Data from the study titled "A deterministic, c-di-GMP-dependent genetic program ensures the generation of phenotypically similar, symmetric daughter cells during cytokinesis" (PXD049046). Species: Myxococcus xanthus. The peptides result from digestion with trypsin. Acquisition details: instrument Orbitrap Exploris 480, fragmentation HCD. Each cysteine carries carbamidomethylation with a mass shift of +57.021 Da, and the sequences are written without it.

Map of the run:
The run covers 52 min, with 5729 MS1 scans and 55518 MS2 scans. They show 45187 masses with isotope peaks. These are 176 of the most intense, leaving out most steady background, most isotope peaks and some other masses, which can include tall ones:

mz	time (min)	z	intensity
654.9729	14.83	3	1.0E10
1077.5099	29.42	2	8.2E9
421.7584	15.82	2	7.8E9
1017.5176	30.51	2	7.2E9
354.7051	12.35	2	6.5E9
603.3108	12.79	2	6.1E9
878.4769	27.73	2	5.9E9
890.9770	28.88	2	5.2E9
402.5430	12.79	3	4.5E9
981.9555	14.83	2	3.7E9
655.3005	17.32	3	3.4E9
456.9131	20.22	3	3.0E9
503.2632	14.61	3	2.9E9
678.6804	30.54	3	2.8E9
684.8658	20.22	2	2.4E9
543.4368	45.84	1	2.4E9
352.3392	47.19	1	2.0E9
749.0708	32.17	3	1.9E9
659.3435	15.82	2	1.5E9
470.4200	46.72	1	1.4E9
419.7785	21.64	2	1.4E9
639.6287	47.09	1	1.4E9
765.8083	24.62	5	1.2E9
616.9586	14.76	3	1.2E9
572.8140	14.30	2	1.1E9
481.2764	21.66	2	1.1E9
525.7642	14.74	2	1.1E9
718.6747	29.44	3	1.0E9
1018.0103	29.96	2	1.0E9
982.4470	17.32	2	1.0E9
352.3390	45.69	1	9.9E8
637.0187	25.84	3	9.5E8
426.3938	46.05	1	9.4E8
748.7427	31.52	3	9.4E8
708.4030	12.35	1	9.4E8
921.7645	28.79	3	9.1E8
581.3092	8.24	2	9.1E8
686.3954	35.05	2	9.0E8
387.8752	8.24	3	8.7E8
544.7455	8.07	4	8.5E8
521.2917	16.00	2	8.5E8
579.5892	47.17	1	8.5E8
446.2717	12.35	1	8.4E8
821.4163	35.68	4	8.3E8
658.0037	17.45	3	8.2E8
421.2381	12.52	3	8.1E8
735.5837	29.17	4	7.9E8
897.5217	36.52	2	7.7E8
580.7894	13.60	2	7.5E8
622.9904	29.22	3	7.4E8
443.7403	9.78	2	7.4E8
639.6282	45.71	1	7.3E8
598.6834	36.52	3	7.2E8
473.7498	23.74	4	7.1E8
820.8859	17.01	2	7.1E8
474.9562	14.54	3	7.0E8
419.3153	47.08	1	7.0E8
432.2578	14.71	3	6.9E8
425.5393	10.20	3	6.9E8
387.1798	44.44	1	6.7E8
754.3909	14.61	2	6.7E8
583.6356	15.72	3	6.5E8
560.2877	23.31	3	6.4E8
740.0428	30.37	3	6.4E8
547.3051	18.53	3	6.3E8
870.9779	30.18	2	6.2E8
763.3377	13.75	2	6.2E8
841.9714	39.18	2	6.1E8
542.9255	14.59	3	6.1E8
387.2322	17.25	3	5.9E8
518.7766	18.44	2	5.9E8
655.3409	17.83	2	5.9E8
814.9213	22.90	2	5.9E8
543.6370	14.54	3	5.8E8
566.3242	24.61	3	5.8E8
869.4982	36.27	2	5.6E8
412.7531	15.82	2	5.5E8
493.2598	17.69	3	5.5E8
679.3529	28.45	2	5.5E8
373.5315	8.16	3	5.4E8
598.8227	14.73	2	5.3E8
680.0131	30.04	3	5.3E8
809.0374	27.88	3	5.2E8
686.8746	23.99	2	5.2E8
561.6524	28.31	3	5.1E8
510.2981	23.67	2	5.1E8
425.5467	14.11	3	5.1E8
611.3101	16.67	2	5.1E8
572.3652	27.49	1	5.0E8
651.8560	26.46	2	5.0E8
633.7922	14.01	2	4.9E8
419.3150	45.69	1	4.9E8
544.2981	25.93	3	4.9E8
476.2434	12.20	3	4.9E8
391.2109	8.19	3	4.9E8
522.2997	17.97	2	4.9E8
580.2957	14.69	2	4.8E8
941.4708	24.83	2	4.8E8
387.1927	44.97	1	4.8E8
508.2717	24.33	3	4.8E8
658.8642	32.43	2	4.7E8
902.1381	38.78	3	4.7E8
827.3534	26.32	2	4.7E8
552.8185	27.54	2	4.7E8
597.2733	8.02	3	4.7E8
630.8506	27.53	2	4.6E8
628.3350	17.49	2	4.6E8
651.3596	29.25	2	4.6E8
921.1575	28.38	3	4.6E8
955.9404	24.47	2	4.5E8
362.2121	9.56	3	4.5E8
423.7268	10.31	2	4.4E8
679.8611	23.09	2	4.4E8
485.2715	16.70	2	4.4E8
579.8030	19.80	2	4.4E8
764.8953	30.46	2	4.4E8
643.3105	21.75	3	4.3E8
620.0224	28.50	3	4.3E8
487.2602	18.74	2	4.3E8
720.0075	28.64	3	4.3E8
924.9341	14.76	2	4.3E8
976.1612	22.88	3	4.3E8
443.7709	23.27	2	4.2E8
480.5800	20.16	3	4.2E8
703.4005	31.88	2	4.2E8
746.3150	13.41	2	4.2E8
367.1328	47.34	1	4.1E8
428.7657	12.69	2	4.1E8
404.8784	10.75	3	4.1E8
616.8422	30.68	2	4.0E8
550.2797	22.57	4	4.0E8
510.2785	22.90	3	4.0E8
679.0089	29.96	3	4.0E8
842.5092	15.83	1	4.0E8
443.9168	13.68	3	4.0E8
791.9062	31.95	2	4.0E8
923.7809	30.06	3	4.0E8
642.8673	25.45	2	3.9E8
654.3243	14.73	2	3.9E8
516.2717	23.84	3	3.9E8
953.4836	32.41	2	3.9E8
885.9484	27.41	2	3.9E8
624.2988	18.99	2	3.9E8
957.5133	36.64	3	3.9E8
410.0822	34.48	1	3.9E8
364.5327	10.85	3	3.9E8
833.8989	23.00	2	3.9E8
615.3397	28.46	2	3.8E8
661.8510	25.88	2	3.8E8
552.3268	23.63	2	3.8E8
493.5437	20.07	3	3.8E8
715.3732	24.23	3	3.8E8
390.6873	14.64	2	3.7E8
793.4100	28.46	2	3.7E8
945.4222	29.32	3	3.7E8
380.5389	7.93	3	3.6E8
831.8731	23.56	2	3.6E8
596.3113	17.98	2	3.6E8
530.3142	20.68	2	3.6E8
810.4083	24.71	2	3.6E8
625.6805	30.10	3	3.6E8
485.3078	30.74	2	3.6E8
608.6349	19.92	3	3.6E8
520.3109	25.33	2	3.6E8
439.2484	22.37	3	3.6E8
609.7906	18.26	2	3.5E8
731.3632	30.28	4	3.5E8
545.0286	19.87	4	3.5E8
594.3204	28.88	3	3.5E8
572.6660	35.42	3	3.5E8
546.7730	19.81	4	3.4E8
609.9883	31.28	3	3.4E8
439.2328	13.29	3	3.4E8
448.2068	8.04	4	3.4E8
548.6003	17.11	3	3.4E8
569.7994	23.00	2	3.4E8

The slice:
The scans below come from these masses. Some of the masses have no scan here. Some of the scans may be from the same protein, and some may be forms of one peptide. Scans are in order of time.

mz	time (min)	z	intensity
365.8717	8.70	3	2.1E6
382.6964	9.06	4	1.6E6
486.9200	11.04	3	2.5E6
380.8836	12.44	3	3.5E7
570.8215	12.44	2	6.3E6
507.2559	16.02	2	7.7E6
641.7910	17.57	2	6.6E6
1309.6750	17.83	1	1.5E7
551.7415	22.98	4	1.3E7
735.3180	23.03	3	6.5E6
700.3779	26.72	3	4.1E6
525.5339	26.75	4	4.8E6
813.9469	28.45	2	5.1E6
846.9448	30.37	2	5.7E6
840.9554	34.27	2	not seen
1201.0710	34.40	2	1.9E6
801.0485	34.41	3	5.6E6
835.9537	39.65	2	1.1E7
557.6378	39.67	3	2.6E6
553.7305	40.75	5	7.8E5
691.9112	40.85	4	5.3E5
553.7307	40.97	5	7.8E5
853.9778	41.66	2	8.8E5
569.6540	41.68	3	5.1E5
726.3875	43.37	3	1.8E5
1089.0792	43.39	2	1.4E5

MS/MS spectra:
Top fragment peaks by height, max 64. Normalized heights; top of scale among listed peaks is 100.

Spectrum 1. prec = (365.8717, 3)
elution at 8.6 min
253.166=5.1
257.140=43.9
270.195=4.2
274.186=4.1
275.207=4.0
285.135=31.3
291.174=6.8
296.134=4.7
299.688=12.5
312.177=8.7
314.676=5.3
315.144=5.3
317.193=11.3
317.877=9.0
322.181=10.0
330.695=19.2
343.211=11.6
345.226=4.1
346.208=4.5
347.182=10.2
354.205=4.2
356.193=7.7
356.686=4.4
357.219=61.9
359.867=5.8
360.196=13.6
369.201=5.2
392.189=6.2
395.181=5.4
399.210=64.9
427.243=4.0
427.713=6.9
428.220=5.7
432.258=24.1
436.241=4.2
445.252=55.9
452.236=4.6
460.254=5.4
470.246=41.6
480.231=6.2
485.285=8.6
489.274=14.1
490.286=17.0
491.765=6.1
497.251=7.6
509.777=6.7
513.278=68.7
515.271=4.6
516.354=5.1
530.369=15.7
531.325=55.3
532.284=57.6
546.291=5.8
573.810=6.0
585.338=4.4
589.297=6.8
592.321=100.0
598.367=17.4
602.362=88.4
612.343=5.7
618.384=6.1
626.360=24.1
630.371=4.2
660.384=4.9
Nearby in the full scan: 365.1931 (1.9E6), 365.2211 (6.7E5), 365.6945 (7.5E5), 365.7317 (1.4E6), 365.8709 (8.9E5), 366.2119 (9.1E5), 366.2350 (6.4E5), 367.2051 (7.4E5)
What it could be:
  IRENIASHR [99%]
Interpreted peaks: 253.166 (b2-NH3); 257.140 (b4(2+)); 270.195 (b2); 296.134 (int. ASH); 312.177 (y2); 359.867 (p-H2O(3+)); 360.196 (p-NH3(3+)); 399.210 (y3); 452.236 (y4-H2O); 470.246 (y4); 485.285 (a4); 491.765 (y8(2+)); 513.278 (b4); 598.367 (a5); 626.360 (b5)

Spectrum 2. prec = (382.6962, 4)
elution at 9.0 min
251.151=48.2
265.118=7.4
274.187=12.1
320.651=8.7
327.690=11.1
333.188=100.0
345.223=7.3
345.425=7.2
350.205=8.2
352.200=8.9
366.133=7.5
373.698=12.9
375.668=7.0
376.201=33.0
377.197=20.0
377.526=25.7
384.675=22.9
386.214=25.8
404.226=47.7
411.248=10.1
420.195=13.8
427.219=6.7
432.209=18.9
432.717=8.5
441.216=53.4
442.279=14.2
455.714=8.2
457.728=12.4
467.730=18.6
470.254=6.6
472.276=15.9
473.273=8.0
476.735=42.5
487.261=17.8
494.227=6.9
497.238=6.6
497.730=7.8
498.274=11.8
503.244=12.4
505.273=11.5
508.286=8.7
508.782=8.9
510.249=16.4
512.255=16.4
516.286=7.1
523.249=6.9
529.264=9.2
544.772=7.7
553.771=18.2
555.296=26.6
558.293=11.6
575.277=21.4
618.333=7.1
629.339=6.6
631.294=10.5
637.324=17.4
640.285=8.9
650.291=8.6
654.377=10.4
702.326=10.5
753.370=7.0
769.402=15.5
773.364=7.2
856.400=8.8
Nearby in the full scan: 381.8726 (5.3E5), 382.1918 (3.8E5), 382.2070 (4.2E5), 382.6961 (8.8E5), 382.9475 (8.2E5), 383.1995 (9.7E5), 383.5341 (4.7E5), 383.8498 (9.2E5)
What it could be:
  IHTTYHQAATATGR [99%]
Interpreted peaks: 251.151 (b2); 265.118 (int. TY); 333.188 (y3); 352.200 (b3); 386.214 (y4-H2O); 404.226 (y4); 432.209 (b7-H2O(2+)); 441.216 (b7(2+)); 467.730 (b8-H2O(2+)); 476.735 (b8(2+)); 487.261 (y5-H2O); 503.244 (b9-H2O(2+)); 505.273 (y5); 512.255 (b9(2+)); 529.264 (y10-H2O(2+)); 553.771 (b10-H2O(2+)); 629.339 (y7-H2O); 753.370 (b6)

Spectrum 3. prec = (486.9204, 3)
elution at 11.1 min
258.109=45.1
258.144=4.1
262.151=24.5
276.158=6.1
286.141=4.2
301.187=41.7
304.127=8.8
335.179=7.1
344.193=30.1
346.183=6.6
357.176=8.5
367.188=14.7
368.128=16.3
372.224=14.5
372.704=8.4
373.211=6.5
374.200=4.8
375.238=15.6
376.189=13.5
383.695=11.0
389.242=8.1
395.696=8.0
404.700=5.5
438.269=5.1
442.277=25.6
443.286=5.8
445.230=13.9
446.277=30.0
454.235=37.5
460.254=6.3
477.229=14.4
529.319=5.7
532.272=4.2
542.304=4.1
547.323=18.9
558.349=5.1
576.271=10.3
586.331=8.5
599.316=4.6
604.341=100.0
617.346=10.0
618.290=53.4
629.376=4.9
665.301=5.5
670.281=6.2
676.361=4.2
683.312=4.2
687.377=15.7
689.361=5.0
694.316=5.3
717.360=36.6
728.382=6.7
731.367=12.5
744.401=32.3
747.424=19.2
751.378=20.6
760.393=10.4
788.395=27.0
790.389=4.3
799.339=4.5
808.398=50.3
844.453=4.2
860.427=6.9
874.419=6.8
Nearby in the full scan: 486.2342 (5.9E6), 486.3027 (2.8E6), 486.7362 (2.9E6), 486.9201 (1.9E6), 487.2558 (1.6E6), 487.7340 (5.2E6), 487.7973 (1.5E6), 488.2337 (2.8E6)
What it could be:
  GKTGPSADQEVLEK [90%]
Interpreted peaks: 258.144 (y2-H2O); 276.158 (y2); 344.193 (b4); 373.211 (y6(2+)); 389.242 (y3); 477.229 (b10-H2O(2+)); 599.316 (b7); 617.346 (y5); 728.382 (y6-NH3); 860.427 (y7)
Likely also present: YGM[Oxidation]GTAISR [z=2] - 262.151 (y2); 368.128 (b3); 375.238 (y3); 547.323 (y5); 604.341 (y6); 751.378 (y7); 808.398 (y8)

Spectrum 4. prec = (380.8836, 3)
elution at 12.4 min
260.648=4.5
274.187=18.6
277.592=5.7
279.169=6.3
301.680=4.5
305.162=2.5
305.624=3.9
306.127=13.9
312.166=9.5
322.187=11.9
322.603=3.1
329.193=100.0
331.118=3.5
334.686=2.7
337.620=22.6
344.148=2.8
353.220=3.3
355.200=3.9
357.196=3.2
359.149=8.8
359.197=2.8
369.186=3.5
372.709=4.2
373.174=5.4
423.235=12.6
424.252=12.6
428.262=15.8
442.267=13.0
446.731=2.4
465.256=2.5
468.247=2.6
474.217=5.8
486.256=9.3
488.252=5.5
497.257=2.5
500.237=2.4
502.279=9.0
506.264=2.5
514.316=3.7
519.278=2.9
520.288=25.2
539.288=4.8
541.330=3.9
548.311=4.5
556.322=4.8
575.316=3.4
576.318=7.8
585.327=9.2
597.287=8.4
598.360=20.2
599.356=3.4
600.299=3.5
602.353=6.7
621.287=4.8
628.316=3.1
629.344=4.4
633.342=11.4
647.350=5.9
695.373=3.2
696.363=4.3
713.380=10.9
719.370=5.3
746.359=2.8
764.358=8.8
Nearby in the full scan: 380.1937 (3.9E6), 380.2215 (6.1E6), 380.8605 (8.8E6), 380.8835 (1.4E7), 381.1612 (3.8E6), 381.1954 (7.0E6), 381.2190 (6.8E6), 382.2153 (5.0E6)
What it could be:
  LKEDVQVPGR [90%]
Interpreted peaks: 312.166 (y3-NH3); 329.193 (y3); 344.148 (int. EDV); 353.220 (b3-H2O); 357.196 (b6(2+)); 373.174 (int. KED); 428.262 (y4); 468.247 (b4-H2O); 486.256 (b4); 539.288 (y5-NH3); 556.322 (y5); 585.327 (b5); 695.373 (b6-H2O); 696.363 (b6-NH3); 713.380 (b6)
Likely also present: FTKEDPTFR [z=3] - 322.187 (y2); 423.235 (y3); 506.264 (b4); 520.288 (y4); 621.287 (b5); 764.358 (y6)

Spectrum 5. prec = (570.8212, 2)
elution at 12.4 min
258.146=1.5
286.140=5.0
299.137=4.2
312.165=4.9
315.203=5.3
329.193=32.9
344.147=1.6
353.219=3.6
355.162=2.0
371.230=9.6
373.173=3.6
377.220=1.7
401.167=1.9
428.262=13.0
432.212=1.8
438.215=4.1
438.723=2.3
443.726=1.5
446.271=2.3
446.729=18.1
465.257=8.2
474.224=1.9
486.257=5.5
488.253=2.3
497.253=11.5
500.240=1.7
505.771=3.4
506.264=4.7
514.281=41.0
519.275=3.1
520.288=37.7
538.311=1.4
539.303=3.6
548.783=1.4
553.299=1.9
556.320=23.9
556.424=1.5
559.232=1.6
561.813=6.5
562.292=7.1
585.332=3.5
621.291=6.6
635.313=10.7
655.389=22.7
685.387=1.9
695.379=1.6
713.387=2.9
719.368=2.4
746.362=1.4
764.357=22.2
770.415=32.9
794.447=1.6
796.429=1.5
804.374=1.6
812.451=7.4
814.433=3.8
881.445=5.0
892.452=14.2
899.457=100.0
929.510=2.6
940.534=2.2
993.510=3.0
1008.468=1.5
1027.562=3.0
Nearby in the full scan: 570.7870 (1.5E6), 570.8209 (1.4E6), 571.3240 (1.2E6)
Same neutral mass as scan 4, at another charge and at about the same time. Recurring here: scan 4's b4, b5, b6, y3, y4 and y5.
What it could be:
  LKEDVQVPGR [99%]
Interpreted peaks: 258.146 (int. KE); 312.165 (y3-NH3); 329.193 (y3); 344.147 (int. EDV); 353.219 (b3-H2O); 355.162 (int. KED-H2O); 371.230 (b3); 373.173 (int. KED); 428.262 (y4); 486.257 (b4); 505.771 (y9-NH3(2+)); 514.281 (y9(2+)); 556.320 (y5); 561.813 (p-H2O(2+)); 585.332 (b5); 655.389 (y6); 685.387 (a6); 695.379 (b6-H2O); 713.387 (b6); 770.415 (y7); 794.447 (b7-H2O); 812.451 (b7); 881.445 (y8-H2O); 899.457 (y8); 1027.562 (y9)
Likely also present: FTKEDPTFR [z=2] - 377.220 (b3); 506.264 (b4); 520.288 (y4); 621.291 (b5); 635.313 (y5); 764.357 (y6); 892.452 (y7)

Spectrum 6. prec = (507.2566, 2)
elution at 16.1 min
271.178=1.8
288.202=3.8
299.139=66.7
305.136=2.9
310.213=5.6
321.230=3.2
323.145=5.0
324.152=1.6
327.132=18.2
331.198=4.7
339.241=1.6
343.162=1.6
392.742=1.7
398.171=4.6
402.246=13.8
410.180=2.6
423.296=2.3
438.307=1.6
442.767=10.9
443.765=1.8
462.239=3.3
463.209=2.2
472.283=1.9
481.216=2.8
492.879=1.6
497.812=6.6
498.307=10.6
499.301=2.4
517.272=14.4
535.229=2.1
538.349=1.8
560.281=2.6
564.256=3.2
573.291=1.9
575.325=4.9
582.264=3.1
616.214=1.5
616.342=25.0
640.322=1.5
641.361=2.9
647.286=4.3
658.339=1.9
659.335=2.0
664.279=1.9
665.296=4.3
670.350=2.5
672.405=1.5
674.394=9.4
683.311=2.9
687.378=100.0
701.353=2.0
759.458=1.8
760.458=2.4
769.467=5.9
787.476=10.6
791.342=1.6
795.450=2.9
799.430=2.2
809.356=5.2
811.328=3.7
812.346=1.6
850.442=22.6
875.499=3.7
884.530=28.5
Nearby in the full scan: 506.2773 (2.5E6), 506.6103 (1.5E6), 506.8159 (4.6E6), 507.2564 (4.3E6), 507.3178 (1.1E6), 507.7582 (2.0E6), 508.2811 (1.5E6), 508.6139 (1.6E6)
What it could be:
  YYAVDNLR [99%]
Interpreted peaks: 271.178 (y2-NH3); 288.202 (y2); 299.139 (a2); 327.132 (b2); 343.162 (int. DNL); 398.171 (b3); 402.246 (y3); 517.272 (y4); 616.342 (y5); 670.350 (y6-NH3); 687.378 (y6); 850.442 (y7)
Likely also present: KPLVIMSPK [z=2] - 331.198 (y3); 339.241 (b3); 438.307 (b4); 462.239 (y4); 575.325 (y5); 674.394 (y6); 769.467 (b7); 787.476 (y7); 884.530 (y8)

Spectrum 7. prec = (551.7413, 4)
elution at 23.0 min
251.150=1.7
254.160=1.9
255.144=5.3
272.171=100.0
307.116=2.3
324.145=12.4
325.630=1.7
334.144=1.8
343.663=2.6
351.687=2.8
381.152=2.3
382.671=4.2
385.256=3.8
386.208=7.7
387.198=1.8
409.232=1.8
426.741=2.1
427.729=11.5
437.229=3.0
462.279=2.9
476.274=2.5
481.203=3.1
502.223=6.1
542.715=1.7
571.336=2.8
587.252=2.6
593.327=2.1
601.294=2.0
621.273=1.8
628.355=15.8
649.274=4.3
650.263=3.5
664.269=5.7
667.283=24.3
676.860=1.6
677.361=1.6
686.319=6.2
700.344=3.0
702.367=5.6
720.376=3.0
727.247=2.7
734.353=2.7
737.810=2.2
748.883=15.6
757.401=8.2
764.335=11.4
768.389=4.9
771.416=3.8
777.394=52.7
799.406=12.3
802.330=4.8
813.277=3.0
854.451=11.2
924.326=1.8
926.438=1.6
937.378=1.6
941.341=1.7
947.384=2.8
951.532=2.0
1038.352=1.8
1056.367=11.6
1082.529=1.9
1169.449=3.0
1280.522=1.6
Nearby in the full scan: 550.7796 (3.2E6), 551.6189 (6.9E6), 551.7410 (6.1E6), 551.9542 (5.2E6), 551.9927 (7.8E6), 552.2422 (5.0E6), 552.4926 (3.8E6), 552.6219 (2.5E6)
What it could be:
  WHLDDPLDQHGCEVDDPR [99%]
Interpreted peaks: 251.150 (int. HL); 254.160 (y2-H2O); 255.144 (y2-NH3); 272.171 (y2); 324.145 (b2); 334.144 (b5(2+)); 381.152 (int. DQH); 382.671 (b6(2+)); 387.198 (y3); 409.232 (a3); 437.229 (b3); 481.203 (int. HLDD); 502.223 (y4); 601.294 (y5); 649.274 (b5-H2O); 664.269 (y11(2+)); 667.283 (b5); 737.810 (b12(2+)); 764.335 (b6); 802.330 (b13(2+)); 947.384 (y8)
Likely also present: VGGSNRDLPEGWIPR [z=3] - 385.256 (y3); 571.336 (y4); 628.355 (y5); 686.319 (b7); 757.401 (y6); 799.406 (b8); 854.451 (y7)

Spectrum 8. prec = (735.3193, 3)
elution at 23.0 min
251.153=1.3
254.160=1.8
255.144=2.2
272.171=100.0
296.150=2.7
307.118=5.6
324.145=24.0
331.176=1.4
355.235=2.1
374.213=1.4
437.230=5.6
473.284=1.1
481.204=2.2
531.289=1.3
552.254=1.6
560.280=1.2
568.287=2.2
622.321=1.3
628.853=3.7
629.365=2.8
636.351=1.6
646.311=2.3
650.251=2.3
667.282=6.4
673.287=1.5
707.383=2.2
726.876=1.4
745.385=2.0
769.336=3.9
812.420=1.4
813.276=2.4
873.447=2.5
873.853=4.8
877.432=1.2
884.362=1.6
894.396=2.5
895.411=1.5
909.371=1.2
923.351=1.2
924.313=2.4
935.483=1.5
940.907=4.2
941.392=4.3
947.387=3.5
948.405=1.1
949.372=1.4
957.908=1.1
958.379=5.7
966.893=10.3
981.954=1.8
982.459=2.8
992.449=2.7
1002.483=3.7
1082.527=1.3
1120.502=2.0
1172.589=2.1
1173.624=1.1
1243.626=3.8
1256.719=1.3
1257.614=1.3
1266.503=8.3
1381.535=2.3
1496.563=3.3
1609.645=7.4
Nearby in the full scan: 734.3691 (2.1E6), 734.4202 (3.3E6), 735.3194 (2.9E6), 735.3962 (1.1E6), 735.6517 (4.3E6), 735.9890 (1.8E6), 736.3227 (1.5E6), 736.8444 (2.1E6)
The same neutral mass as scan 7, at another charge and at about the same time. Recurring here: that scan's b2, b3, b5, y2 and y8.
What it could be:
  WHLDDPLDQHGCEVDDPR [99%]
Interpreted peaks: 254.160 (y2-H2O); 255.144 (y2-NH3); 272.171 (y2); 296.150 (a2); 324.145 (b2); 437.230 (b3); 481.204 (int. HLDD); 552.254 (b4); 667.282 (b5); 769.336 (y13(2+)); 884.362 (y15(2+)); 909.371 (b15(2+)); 940.907 (y16(2+)); 947.387 (y8); 958.379 (b16-NH3(2+)); 966.893 (b16(2+)); 992.449 (b8); 1120.502 (b9)

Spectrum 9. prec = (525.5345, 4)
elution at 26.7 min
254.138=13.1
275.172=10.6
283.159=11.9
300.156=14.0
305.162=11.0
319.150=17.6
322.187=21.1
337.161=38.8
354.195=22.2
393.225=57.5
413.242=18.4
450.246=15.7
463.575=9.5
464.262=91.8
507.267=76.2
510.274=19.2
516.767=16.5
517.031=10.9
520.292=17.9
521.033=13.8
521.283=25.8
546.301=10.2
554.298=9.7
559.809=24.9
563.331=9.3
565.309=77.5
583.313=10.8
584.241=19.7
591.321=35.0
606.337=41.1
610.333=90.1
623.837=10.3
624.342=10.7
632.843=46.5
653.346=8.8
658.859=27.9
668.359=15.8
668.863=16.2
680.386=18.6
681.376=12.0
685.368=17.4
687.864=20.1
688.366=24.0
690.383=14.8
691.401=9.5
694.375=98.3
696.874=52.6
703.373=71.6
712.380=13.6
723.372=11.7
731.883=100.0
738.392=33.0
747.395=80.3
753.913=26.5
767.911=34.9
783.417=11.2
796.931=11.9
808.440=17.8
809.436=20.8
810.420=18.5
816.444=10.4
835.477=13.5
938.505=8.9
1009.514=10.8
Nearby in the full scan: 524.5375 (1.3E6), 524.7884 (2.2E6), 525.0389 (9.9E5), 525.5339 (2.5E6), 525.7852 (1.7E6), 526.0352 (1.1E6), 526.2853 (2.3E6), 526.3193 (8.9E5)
What it could be:
  HAQLGVTQVRPEAFTAAFR [99%]
Interpreted peaks: 254.138 (b5(2+)); 283.159 (y5(2+)); 305.162 (y2-NH3); 319.150 (b3-H2O); 322.187 (y2); 337.161 (b3); 354.195 (b7(2+)); 393.225 (y3); 450.246 (b4); 464.262 (y4); 507.267 (b5); 521.033 (p-H2O(4+)); 521.283 (p-NH3(4+)); 565.309 (y5); 583.313 (y10(2+)); 606.337 (b6); 623.837 (y11-H2O(2+)); 624.342 (y11-H2O(2+) isotope); 632.843 (y11(2+)); 658.859 (b12(2+)); 685.368 (b13-H2O(2+)); 687.864 (y12-H2O(2+)); 688.366 (y12-NH3(2+)); 694.375 (b13(2+)); 696.874 (y12(2+)); 712.380 (y6); 738.392 (y13-H2O(2+)); 747.395 (y13(2+)); 767.911 (b14(2+)); 783.417 (y7); 796.931 (y14(2+)); 809.436 (b15-H2O(2+)); 816.444 (y15-H2O(2+)); 1009.514 (y9)

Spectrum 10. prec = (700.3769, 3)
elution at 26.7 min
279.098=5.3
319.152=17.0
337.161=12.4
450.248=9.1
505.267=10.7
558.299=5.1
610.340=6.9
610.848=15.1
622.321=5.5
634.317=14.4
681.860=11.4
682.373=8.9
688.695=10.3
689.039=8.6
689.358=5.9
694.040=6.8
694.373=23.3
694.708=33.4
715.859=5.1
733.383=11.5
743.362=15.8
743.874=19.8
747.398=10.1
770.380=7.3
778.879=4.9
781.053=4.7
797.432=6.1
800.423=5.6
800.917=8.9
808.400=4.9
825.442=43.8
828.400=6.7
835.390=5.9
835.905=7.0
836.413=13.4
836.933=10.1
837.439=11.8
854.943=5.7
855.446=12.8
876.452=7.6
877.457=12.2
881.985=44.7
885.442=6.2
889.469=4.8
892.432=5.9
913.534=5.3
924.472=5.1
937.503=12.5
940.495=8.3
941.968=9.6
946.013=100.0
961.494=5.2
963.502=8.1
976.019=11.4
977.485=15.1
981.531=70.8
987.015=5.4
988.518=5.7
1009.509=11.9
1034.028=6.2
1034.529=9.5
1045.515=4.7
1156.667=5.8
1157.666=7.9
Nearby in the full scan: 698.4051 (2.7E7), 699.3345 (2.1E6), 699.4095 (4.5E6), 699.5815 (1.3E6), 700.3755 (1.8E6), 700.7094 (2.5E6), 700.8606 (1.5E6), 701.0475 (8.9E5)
The same neutral mass as scan 9, in a different charge state and at about the same time. The peaks in common include scan 9's b3, b4, b13(2+), y9 and y13(2+).
What it could be:
  HAQLGVTQVRPEAFTAAFR [90%]
Interpreted peaks: 319.152 (b3-H2O); 337.161 (b3); 450.248 (b4); 694.373 (b13(2+)); 694.708 (p-NH3(3+)); 747.398 (y13(2+)); 825.442 (y15(2+)); 881.985 (y16(2+)); 889.469 (b17(2+)); 937.503 (y17-NH3(2+)); 946.013 (y17(2+)); 981.531 (y18(2+)); 1009.509 (y9)

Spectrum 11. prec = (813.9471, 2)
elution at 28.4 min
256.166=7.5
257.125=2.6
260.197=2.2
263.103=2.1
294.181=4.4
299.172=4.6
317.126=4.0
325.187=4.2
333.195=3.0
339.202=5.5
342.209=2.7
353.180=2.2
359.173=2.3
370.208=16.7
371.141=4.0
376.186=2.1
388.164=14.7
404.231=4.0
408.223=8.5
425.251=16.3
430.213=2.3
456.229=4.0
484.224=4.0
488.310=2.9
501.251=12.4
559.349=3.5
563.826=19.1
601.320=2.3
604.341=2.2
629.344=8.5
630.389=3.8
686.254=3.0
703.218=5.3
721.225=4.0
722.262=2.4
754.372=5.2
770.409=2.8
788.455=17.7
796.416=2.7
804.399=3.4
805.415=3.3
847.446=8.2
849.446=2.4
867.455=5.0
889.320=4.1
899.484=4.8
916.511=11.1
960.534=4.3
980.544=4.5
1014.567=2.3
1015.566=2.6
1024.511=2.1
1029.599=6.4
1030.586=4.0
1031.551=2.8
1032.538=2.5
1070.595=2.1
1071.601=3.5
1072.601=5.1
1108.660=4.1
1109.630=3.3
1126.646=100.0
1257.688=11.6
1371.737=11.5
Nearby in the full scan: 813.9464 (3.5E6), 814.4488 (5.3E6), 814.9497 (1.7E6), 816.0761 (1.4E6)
What it could be:
  AAINMPIQGTAADLIK [99%]
Interpreted peaks: 256.166 (b3); 260.197 (y2); 299.172 (int. AIN); 339.202 (int. PIQ); 353.180 (b4-NH3); 359.173 (int. INM); 370.208 (b4); 430.213 (int. AINM); 456.229 (int. INMP); 484.224 (b5-NH3); 488.310 (y4); 501.251 (b5); 559.349 (y5); 563.826 (y11(2+)); 629.344 (y12(2+)); 630.389 (y6); 788.455 (y8); 899.484 (y9-NH3); 916.511 (y9); 1029.599 (y10); 1109.630 (y11-NH3); 1126.646 (y11); 1257.688 (y12); 1371.737 (y13)

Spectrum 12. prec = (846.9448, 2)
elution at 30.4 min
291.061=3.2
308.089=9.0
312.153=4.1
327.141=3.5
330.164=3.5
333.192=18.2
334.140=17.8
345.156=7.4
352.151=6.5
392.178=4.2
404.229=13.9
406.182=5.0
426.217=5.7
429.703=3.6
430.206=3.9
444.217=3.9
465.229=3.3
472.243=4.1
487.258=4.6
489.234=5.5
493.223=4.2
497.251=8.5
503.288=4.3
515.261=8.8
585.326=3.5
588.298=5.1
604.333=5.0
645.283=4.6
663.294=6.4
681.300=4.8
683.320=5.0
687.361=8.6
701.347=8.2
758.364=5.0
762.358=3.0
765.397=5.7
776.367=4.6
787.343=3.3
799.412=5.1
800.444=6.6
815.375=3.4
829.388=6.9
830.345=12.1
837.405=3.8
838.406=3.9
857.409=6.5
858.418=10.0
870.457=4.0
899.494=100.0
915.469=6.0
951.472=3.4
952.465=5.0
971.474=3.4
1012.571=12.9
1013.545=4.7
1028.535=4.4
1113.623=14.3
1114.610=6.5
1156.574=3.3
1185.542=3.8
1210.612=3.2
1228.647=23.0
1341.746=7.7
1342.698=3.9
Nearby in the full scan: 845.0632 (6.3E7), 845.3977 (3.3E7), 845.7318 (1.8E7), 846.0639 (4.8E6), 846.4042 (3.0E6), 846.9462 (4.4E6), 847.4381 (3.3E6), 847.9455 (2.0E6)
What it could be:
  STYLDTLPTLVAADGR [90%]
Interpreted peaks: 312.153 (int. LDT-H2O); 330.164 (int. LDT); 334.140 (b3-H2O); 352.151 (b3); 392.178 (int. YLD); 465.229 (b4); 489.234 (y5); 493.223 (int. TYLD); 663.294 (b6-H2O); 681.300 (b6); 776.367 (b7-H2O); 899.494 (y9); 1012.571 (y10); 1113.623 (y11); 1228.647 (y12); 1341.746 (y13)

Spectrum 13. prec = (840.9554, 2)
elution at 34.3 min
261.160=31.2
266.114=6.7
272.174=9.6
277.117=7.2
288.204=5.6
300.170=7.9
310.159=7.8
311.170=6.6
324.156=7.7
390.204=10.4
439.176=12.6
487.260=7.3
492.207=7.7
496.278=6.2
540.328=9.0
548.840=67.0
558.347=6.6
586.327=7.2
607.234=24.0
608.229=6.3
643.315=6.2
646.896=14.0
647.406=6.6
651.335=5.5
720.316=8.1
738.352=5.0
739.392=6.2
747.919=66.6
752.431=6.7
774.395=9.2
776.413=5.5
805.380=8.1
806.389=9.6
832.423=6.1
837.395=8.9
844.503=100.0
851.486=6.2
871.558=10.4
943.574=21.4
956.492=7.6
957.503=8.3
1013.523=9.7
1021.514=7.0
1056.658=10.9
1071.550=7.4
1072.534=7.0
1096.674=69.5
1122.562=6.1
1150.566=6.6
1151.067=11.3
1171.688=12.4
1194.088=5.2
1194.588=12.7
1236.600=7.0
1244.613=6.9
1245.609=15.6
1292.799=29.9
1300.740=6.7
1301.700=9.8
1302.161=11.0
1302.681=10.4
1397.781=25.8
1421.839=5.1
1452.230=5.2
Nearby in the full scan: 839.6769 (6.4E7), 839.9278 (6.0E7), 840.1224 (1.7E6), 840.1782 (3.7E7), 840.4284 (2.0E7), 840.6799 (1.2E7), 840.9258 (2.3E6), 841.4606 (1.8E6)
What it could be:
  EGPPEDLVPQFALIR [90%]
Interpreted peaks: 266.114 (b3-H2O); 288.204 (y2); 324.156 (int. PPE); 492.207 (b5-H2O); 607.234 (b6-H2O); 651.335 (int. PPEDLV); 720.316 (b7-H2O); 747.919 (y13(2+)); 837.395 (b8); 844.503 (y7); 943.574 (y8); 1056.658 (y9); 1171.688 (y10); 1300.740 (y11); 1397.781 (y12)

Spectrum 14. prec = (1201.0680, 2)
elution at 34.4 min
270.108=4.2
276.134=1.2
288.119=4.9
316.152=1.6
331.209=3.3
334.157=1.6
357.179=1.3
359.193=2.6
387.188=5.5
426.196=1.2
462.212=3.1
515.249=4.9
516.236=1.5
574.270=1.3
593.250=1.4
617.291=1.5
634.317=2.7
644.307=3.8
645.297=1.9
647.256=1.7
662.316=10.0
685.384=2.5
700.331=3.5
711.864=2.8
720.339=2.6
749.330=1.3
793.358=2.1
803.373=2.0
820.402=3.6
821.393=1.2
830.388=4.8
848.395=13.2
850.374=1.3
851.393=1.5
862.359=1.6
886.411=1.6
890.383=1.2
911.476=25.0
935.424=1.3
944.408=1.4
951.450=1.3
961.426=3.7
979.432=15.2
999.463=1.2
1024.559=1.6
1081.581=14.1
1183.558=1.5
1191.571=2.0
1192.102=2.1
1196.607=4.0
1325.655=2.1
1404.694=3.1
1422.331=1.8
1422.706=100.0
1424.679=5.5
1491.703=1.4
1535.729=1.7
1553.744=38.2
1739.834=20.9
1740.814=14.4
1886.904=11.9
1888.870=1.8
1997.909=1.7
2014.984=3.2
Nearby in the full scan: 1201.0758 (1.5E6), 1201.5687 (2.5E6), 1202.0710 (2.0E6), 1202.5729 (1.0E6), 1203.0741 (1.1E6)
What it could be:
  ASEVQFWMPEDGLPEK[Biotin]VGR [90%]
Interpreted peaks: 270.108 (b3-H2O); 276.134 (int. QF); 288.119 (b3); 316.152 (int. SEV); 331.209 (y3); 334.157 (int. FW); 357.179 (int. EVQ); 359.193 (a4); 387.188 (b4); 462.212 (int. QFW); 515.249 (b5); 634.317 (a6); 644.307 (b6-H2O); 645.297 (b6-NH3); 662.316 (b6); 685.384 (y4); 711.864 (y11(2+)); 820.402 (a7); 830.388 (b7-H2O); 848.395 (b7); 911.476 (y6); 935.424 (y14-NH3(2+)); 961.426 (b8-H2O); 979.432 (b8); 999.463 (y15-NH3(2+)); 1024.559 (y7); 1081.581 (y8); 1196.607 (y9); 1325.655 (y10); 1404.694 (y11-H2O); 1422.706 (y11); 1535.729 (y12-H2O); 1553.744 (y12); 1739.834 (y13); 1886.904 (y14); 1997.909 (y15-NH3); 2014.984 (y15)

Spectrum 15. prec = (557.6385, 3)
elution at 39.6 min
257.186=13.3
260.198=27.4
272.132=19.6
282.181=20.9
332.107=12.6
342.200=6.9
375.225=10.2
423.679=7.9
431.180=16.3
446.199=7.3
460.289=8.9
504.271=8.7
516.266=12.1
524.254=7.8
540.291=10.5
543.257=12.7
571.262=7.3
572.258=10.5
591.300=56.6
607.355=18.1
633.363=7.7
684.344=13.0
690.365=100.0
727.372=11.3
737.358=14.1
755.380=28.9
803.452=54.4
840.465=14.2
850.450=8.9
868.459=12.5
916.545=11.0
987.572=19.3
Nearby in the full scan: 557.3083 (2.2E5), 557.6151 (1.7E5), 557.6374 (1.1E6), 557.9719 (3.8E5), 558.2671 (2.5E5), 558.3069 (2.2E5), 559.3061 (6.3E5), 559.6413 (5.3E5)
What it could be:
  TEGWPLALIVSEDIK [99%]
Interpreted peaks: 260.198 (y2); 282.181 (int. PLA); 332.107 (int. SED); 375.225 (y3); 431.180 (int. VSED); 504.271 (y4); 543.257 (a5); 571.262 (b5); 591.300 (y5); 684.344 (b6); 690.365 (y6); 737.358 (b7-H2O); 755.380 (b7); 803.452 (y7); 840.465 (a8); 850.450 (b8-H2O); 868.459 (b8); 916.545 (y8); 987.572 (y9)

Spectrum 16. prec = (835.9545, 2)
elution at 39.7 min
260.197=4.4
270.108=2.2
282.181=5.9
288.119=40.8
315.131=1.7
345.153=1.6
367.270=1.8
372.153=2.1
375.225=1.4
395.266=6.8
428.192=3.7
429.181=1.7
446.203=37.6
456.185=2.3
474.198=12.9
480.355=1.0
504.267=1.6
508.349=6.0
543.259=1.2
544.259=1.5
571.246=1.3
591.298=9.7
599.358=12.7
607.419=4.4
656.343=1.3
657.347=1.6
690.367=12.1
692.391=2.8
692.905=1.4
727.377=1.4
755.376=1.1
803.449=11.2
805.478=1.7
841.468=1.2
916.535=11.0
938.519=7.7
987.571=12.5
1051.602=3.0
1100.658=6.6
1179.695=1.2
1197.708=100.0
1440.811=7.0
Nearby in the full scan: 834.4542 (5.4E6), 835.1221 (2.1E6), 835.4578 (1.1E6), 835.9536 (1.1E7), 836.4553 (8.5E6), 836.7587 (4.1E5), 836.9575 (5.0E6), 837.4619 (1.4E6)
Same neutral mass as scan 15, at another charge and at about the same time. Recurring here: scan 15's y2, y3, y4, y5, y6, y7, y8 and y9.
What it could be:
  TEGWPLALIVSEDIK [99%]
Interpreted peaks: 260.197 (y2); 270.108 (b3-H2O); 282.181 (int. PLA); 288.119 (b3); 375.225 (y3); 395.266 (int. PLAL); 446.203 (a4); 456.185 (b4-H2O); 474.198 (b4); 504.267 (y4); 508.349 (int. PLALI); 543.259 (a5); 571.246 (b5); 591.298 (y5); 599.358 (y11(2+)); 607.419 (int. PLALIV); 690.367 (y6); 692.391 (y12(2+)); 727.377 (a7); 755.376 (b7); 803.449 (y7); 916.535 (y8); 987.571 (y9); 1100.658 (y10); 1179.695 (y11-H2O); 1197.708 (y11); 1440.811 (y13)

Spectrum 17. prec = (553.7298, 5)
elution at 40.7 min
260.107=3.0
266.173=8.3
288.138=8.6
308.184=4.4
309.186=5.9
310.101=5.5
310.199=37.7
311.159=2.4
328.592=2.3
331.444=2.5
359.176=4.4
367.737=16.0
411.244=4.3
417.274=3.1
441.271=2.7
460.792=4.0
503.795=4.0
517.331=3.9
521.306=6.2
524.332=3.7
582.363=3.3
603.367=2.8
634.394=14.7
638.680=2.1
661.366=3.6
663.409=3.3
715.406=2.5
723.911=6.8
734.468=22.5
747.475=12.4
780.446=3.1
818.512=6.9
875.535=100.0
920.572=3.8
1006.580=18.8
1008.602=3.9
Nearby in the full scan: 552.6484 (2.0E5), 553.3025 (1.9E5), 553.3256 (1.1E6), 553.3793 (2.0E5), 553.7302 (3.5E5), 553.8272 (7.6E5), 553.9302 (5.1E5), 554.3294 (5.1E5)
What it could be:
  IPIQHVGKPLDFTLTALSVPIIHVR [90%]
Interpreted peaks: 367.737 (y6(2+)); 411.244 (y3); 417.274 (y7(2+)); 460.792 (y8(2+)); 517.331 (y9(2+)); 524.332 (y4); 603.367 (y11(2+)); 715.406 (b13-NH3(2+)); 723.911 (b13(2+)); 734.468 (y6); 780.446 (b14(2+)); 920.572 (y8)
Likely also present: VMGAILNLFK [z=2] - 288.138 (b3); 359.176 (b4); 521.306 (y4); 634.394 (y5); 747.475 (y6); 818.512 (y7); 875.535 (y8); 1006.580 (y9)

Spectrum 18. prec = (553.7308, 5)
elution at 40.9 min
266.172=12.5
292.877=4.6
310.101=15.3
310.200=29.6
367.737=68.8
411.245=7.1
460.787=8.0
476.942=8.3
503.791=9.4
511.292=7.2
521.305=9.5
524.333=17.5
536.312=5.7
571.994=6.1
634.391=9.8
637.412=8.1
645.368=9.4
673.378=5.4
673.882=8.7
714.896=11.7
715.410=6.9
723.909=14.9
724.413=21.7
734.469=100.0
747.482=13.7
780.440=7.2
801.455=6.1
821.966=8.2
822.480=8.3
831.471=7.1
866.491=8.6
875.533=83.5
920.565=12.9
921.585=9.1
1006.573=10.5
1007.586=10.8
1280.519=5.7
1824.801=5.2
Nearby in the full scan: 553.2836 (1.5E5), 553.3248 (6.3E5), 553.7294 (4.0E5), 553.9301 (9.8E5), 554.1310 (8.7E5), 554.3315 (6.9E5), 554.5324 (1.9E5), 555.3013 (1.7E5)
The same precursor as scan 17 and at about the same time. Shared peaks include scan 17's b13(2+), y3, y4, y6, y6(2+), y8 and y8(2+).
What it could be:
  IPIQHVGKPLDFTLTALSVPIIHVR [90%]
Interpreted peaks: 367.737 (y6(2+)); 411.245 (y3); 460.787 (y8(2+)); 524.333 (y4); 637.412 (y5); 673.378 (b12(2+)); 673.882 (b12(2+) isotope); 714.896 (b13-H2O(2+)); 723.909 (b13(2+)); 724.413 (b13(2+) isotope); 734.469 (y6); 821.966 (b15-H2O(2+)); 866.491 (b16(2+)); 920.565 (y8)
Likely also present: VMGAILNLFK [z=2] - 521.305 (y4); 634.391 (y5); 875.533 (y8); 1006.573 (y9)

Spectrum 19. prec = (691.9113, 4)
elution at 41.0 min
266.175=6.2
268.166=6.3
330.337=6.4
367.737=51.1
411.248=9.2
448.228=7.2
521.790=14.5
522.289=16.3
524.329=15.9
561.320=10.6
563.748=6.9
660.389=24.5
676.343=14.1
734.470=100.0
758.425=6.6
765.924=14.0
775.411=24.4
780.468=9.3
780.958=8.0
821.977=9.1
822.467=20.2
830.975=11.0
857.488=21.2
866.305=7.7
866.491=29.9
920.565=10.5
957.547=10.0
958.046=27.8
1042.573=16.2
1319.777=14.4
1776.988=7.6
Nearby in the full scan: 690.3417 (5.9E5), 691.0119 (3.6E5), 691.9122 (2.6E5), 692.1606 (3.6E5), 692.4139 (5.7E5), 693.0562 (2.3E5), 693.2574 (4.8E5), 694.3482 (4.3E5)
Same neutral mass as scan 18, at another charge and at about the same time. Recurring here: scan 18's b16(2+), y3, y4, y6, y6(2+) and y8.
What it could be:
  IPIQHVGKPLDFTLTALSVPIIHVR [90%]
Interpreted peaks: 367.737 (y6(2+)); 411.248 (y3); 524.329 (y4); 561.320 (y15(3+)); 734.470 (y6); 821.977 (b15-H2O(2+)); 822.467 (b15-NH3(2+)); 830.975 (b15(2+)); 857.488 (b16-H2O(2+)); 866.491 (b16(2+)); 920.565 (y8); 957.547 (b18-H2O(2+)); 958.046 (b18-NH3(2+))

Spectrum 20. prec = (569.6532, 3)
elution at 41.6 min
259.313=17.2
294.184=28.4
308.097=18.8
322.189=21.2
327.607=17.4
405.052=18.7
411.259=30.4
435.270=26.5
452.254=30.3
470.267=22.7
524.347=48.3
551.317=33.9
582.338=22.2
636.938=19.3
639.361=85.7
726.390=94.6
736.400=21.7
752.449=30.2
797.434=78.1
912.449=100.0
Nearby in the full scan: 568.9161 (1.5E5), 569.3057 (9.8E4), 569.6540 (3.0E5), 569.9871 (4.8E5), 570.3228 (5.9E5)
What it could be:
  SAPTLVLIDASGFIFR [99%]
Interpreted peaks: 322.189 (y2); 411.259 (int. PTLV); 435.270 (y3); 452.254 (b5-H2O); 470.267 (b5); 524.347 (int. PTLVL); 551.317 (b6-H2O); 582.338 (y4); 639.361 (y5); 726.390 (y6); 797.434 (y7); 912.449 (y8)

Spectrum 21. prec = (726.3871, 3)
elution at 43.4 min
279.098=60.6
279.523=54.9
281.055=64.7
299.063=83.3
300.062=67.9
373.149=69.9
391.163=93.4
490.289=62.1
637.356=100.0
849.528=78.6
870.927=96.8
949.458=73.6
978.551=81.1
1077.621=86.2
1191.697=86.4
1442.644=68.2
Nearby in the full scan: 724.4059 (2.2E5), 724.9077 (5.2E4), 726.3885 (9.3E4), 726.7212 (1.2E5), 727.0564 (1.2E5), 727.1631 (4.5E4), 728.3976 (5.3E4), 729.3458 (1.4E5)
What it could be:
  EFNIGSNPQLVEVLFTELK [90%]
Interpreted peaks: 373.149 (b3-H2O); 391.163 (b3); 490.289 (y4); 637.356 (y5); 978.551 (y8); 1077.621 (y9)

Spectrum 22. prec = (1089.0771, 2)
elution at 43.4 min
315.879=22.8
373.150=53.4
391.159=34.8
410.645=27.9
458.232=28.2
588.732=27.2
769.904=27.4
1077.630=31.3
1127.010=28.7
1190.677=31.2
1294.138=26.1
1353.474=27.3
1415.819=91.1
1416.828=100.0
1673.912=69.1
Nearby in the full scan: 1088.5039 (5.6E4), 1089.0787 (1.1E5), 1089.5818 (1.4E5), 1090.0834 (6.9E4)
What it could be:
  EFNIGSNPQLVEVLFTELK [60%]
Interpreted peaks: 373.150 (b3-H2O); 391.159 (b3); 1077.630 (y9); 1415.819 (y12); 1416.828 (y12 isotope); 1673.912 (y15)

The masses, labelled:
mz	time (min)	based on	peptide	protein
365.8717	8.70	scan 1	IRENIASHR	polA
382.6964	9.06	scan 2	IHTTYHQAATATGR	polA
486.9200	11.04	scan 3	GKTGPSADQEVLEK	polA
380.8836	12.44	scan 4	LKEDVQVPGR	Immunity MXAN-0049 protein domain-containing protein (Q1DE14)
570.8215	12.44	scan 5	LKEDVQVPGR	Immunity MXAN-0049 protein domain-containing protein (Q1DE14)
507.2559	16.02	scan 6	YYAVDNLR	Immunity MXAN-0049 protein domain-containing protein (Q1DE14)
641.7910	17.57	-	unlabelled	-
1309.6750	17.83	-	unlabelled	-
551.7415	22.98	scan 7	WHLDDPLDQHGCEVDDPR	Immunity MXAN-0049 protein domain-containing protein (Q1DE14)
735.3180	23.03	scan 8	WHLDDPLDQHGCEVDDPR	Immunity MXAN-0049 protein domain-containing protein (Q1DE14)
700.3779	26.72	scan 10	HAQLGVTQVRPEAFTAAFR	polA
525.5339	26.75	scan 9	HAQLGVTQVRPEAFTAAFR	polA
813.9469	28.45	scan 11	AAINMPIQGTAADLIK	polA
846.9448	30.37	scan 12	STYLDTLPTLVAADGR	polA
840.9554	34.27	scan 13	EGPPEDLVPQFALIR	polA
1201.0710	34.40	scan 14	ASEVQFWMPEDGLPEK[Biotin]VGR	Immunity MXAN-0049 protein domain-containing protein (Q1DE14)
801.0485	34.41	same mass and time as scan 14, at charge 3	ASEVQFWMPEDGLPEK[Biotin]VGR	Immunity MXAN-0049 protein domain-containing protein (Q1DE14)
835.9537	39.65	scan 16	TEGWPLALIVSEDIK	Immunity MXAN-0049 protein domain-containing protein (Q1DE14)
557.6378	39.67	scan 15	TEGWPLALIVSEDIK	Immunity MXAN-0049 protein domain-containing protein (Q1DE14)
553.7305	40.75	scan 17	IPIQHVGKPLDFTLTALSVPIIHVR	Immunity MXAN-0049 protein domain-containing protein (Q1DE14)
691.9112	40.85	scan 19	IPIQHVGKPLDFTLTALSVPIIHVR	Immunity MXAN-0049 protein domain-containing protein (Q1DE14)
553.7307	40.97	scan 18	IPIQHVGKPLDFTLTALSVPIIHVR	Immunity MXAN-0049 protein domain-containing protein (Q1DE14)
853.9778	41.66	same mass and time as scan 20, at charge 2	SAPTLVLIDASGFIFR	polA
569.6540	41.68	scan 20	SAPTLVLIDASGFIFR	polA
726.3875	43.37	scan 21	EFNIGSNPQLVEVLFTELK	polA
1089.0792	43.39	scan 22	EFNIGSNPQLVEVLFTELK (uncertain)	polA, if the peptide is right

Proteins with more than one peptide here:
- Scans 1, 2, 3, 9, 10, 11, 12, 13, 20 and 21: 9 peptides of DNA polymerase I (polA, Q1D7R1). These scans cover residues 9-24, 86-100, 230-238, 369-387, 559-577, 584-597, 619-648 and 822-837 of its 908 residues. Scan 22 may belong here too.
- Scans 4, 5, 6, 7, 8, 14, 15, 16, 17, 18 and 19: 6 peptides of Immunity MXAN-0049 protein domain-containing protein (MXAN_0847, Q1DE14). These scans cover residues 11-38, 54-78, 121-147 and 161-175 of its 191 residues.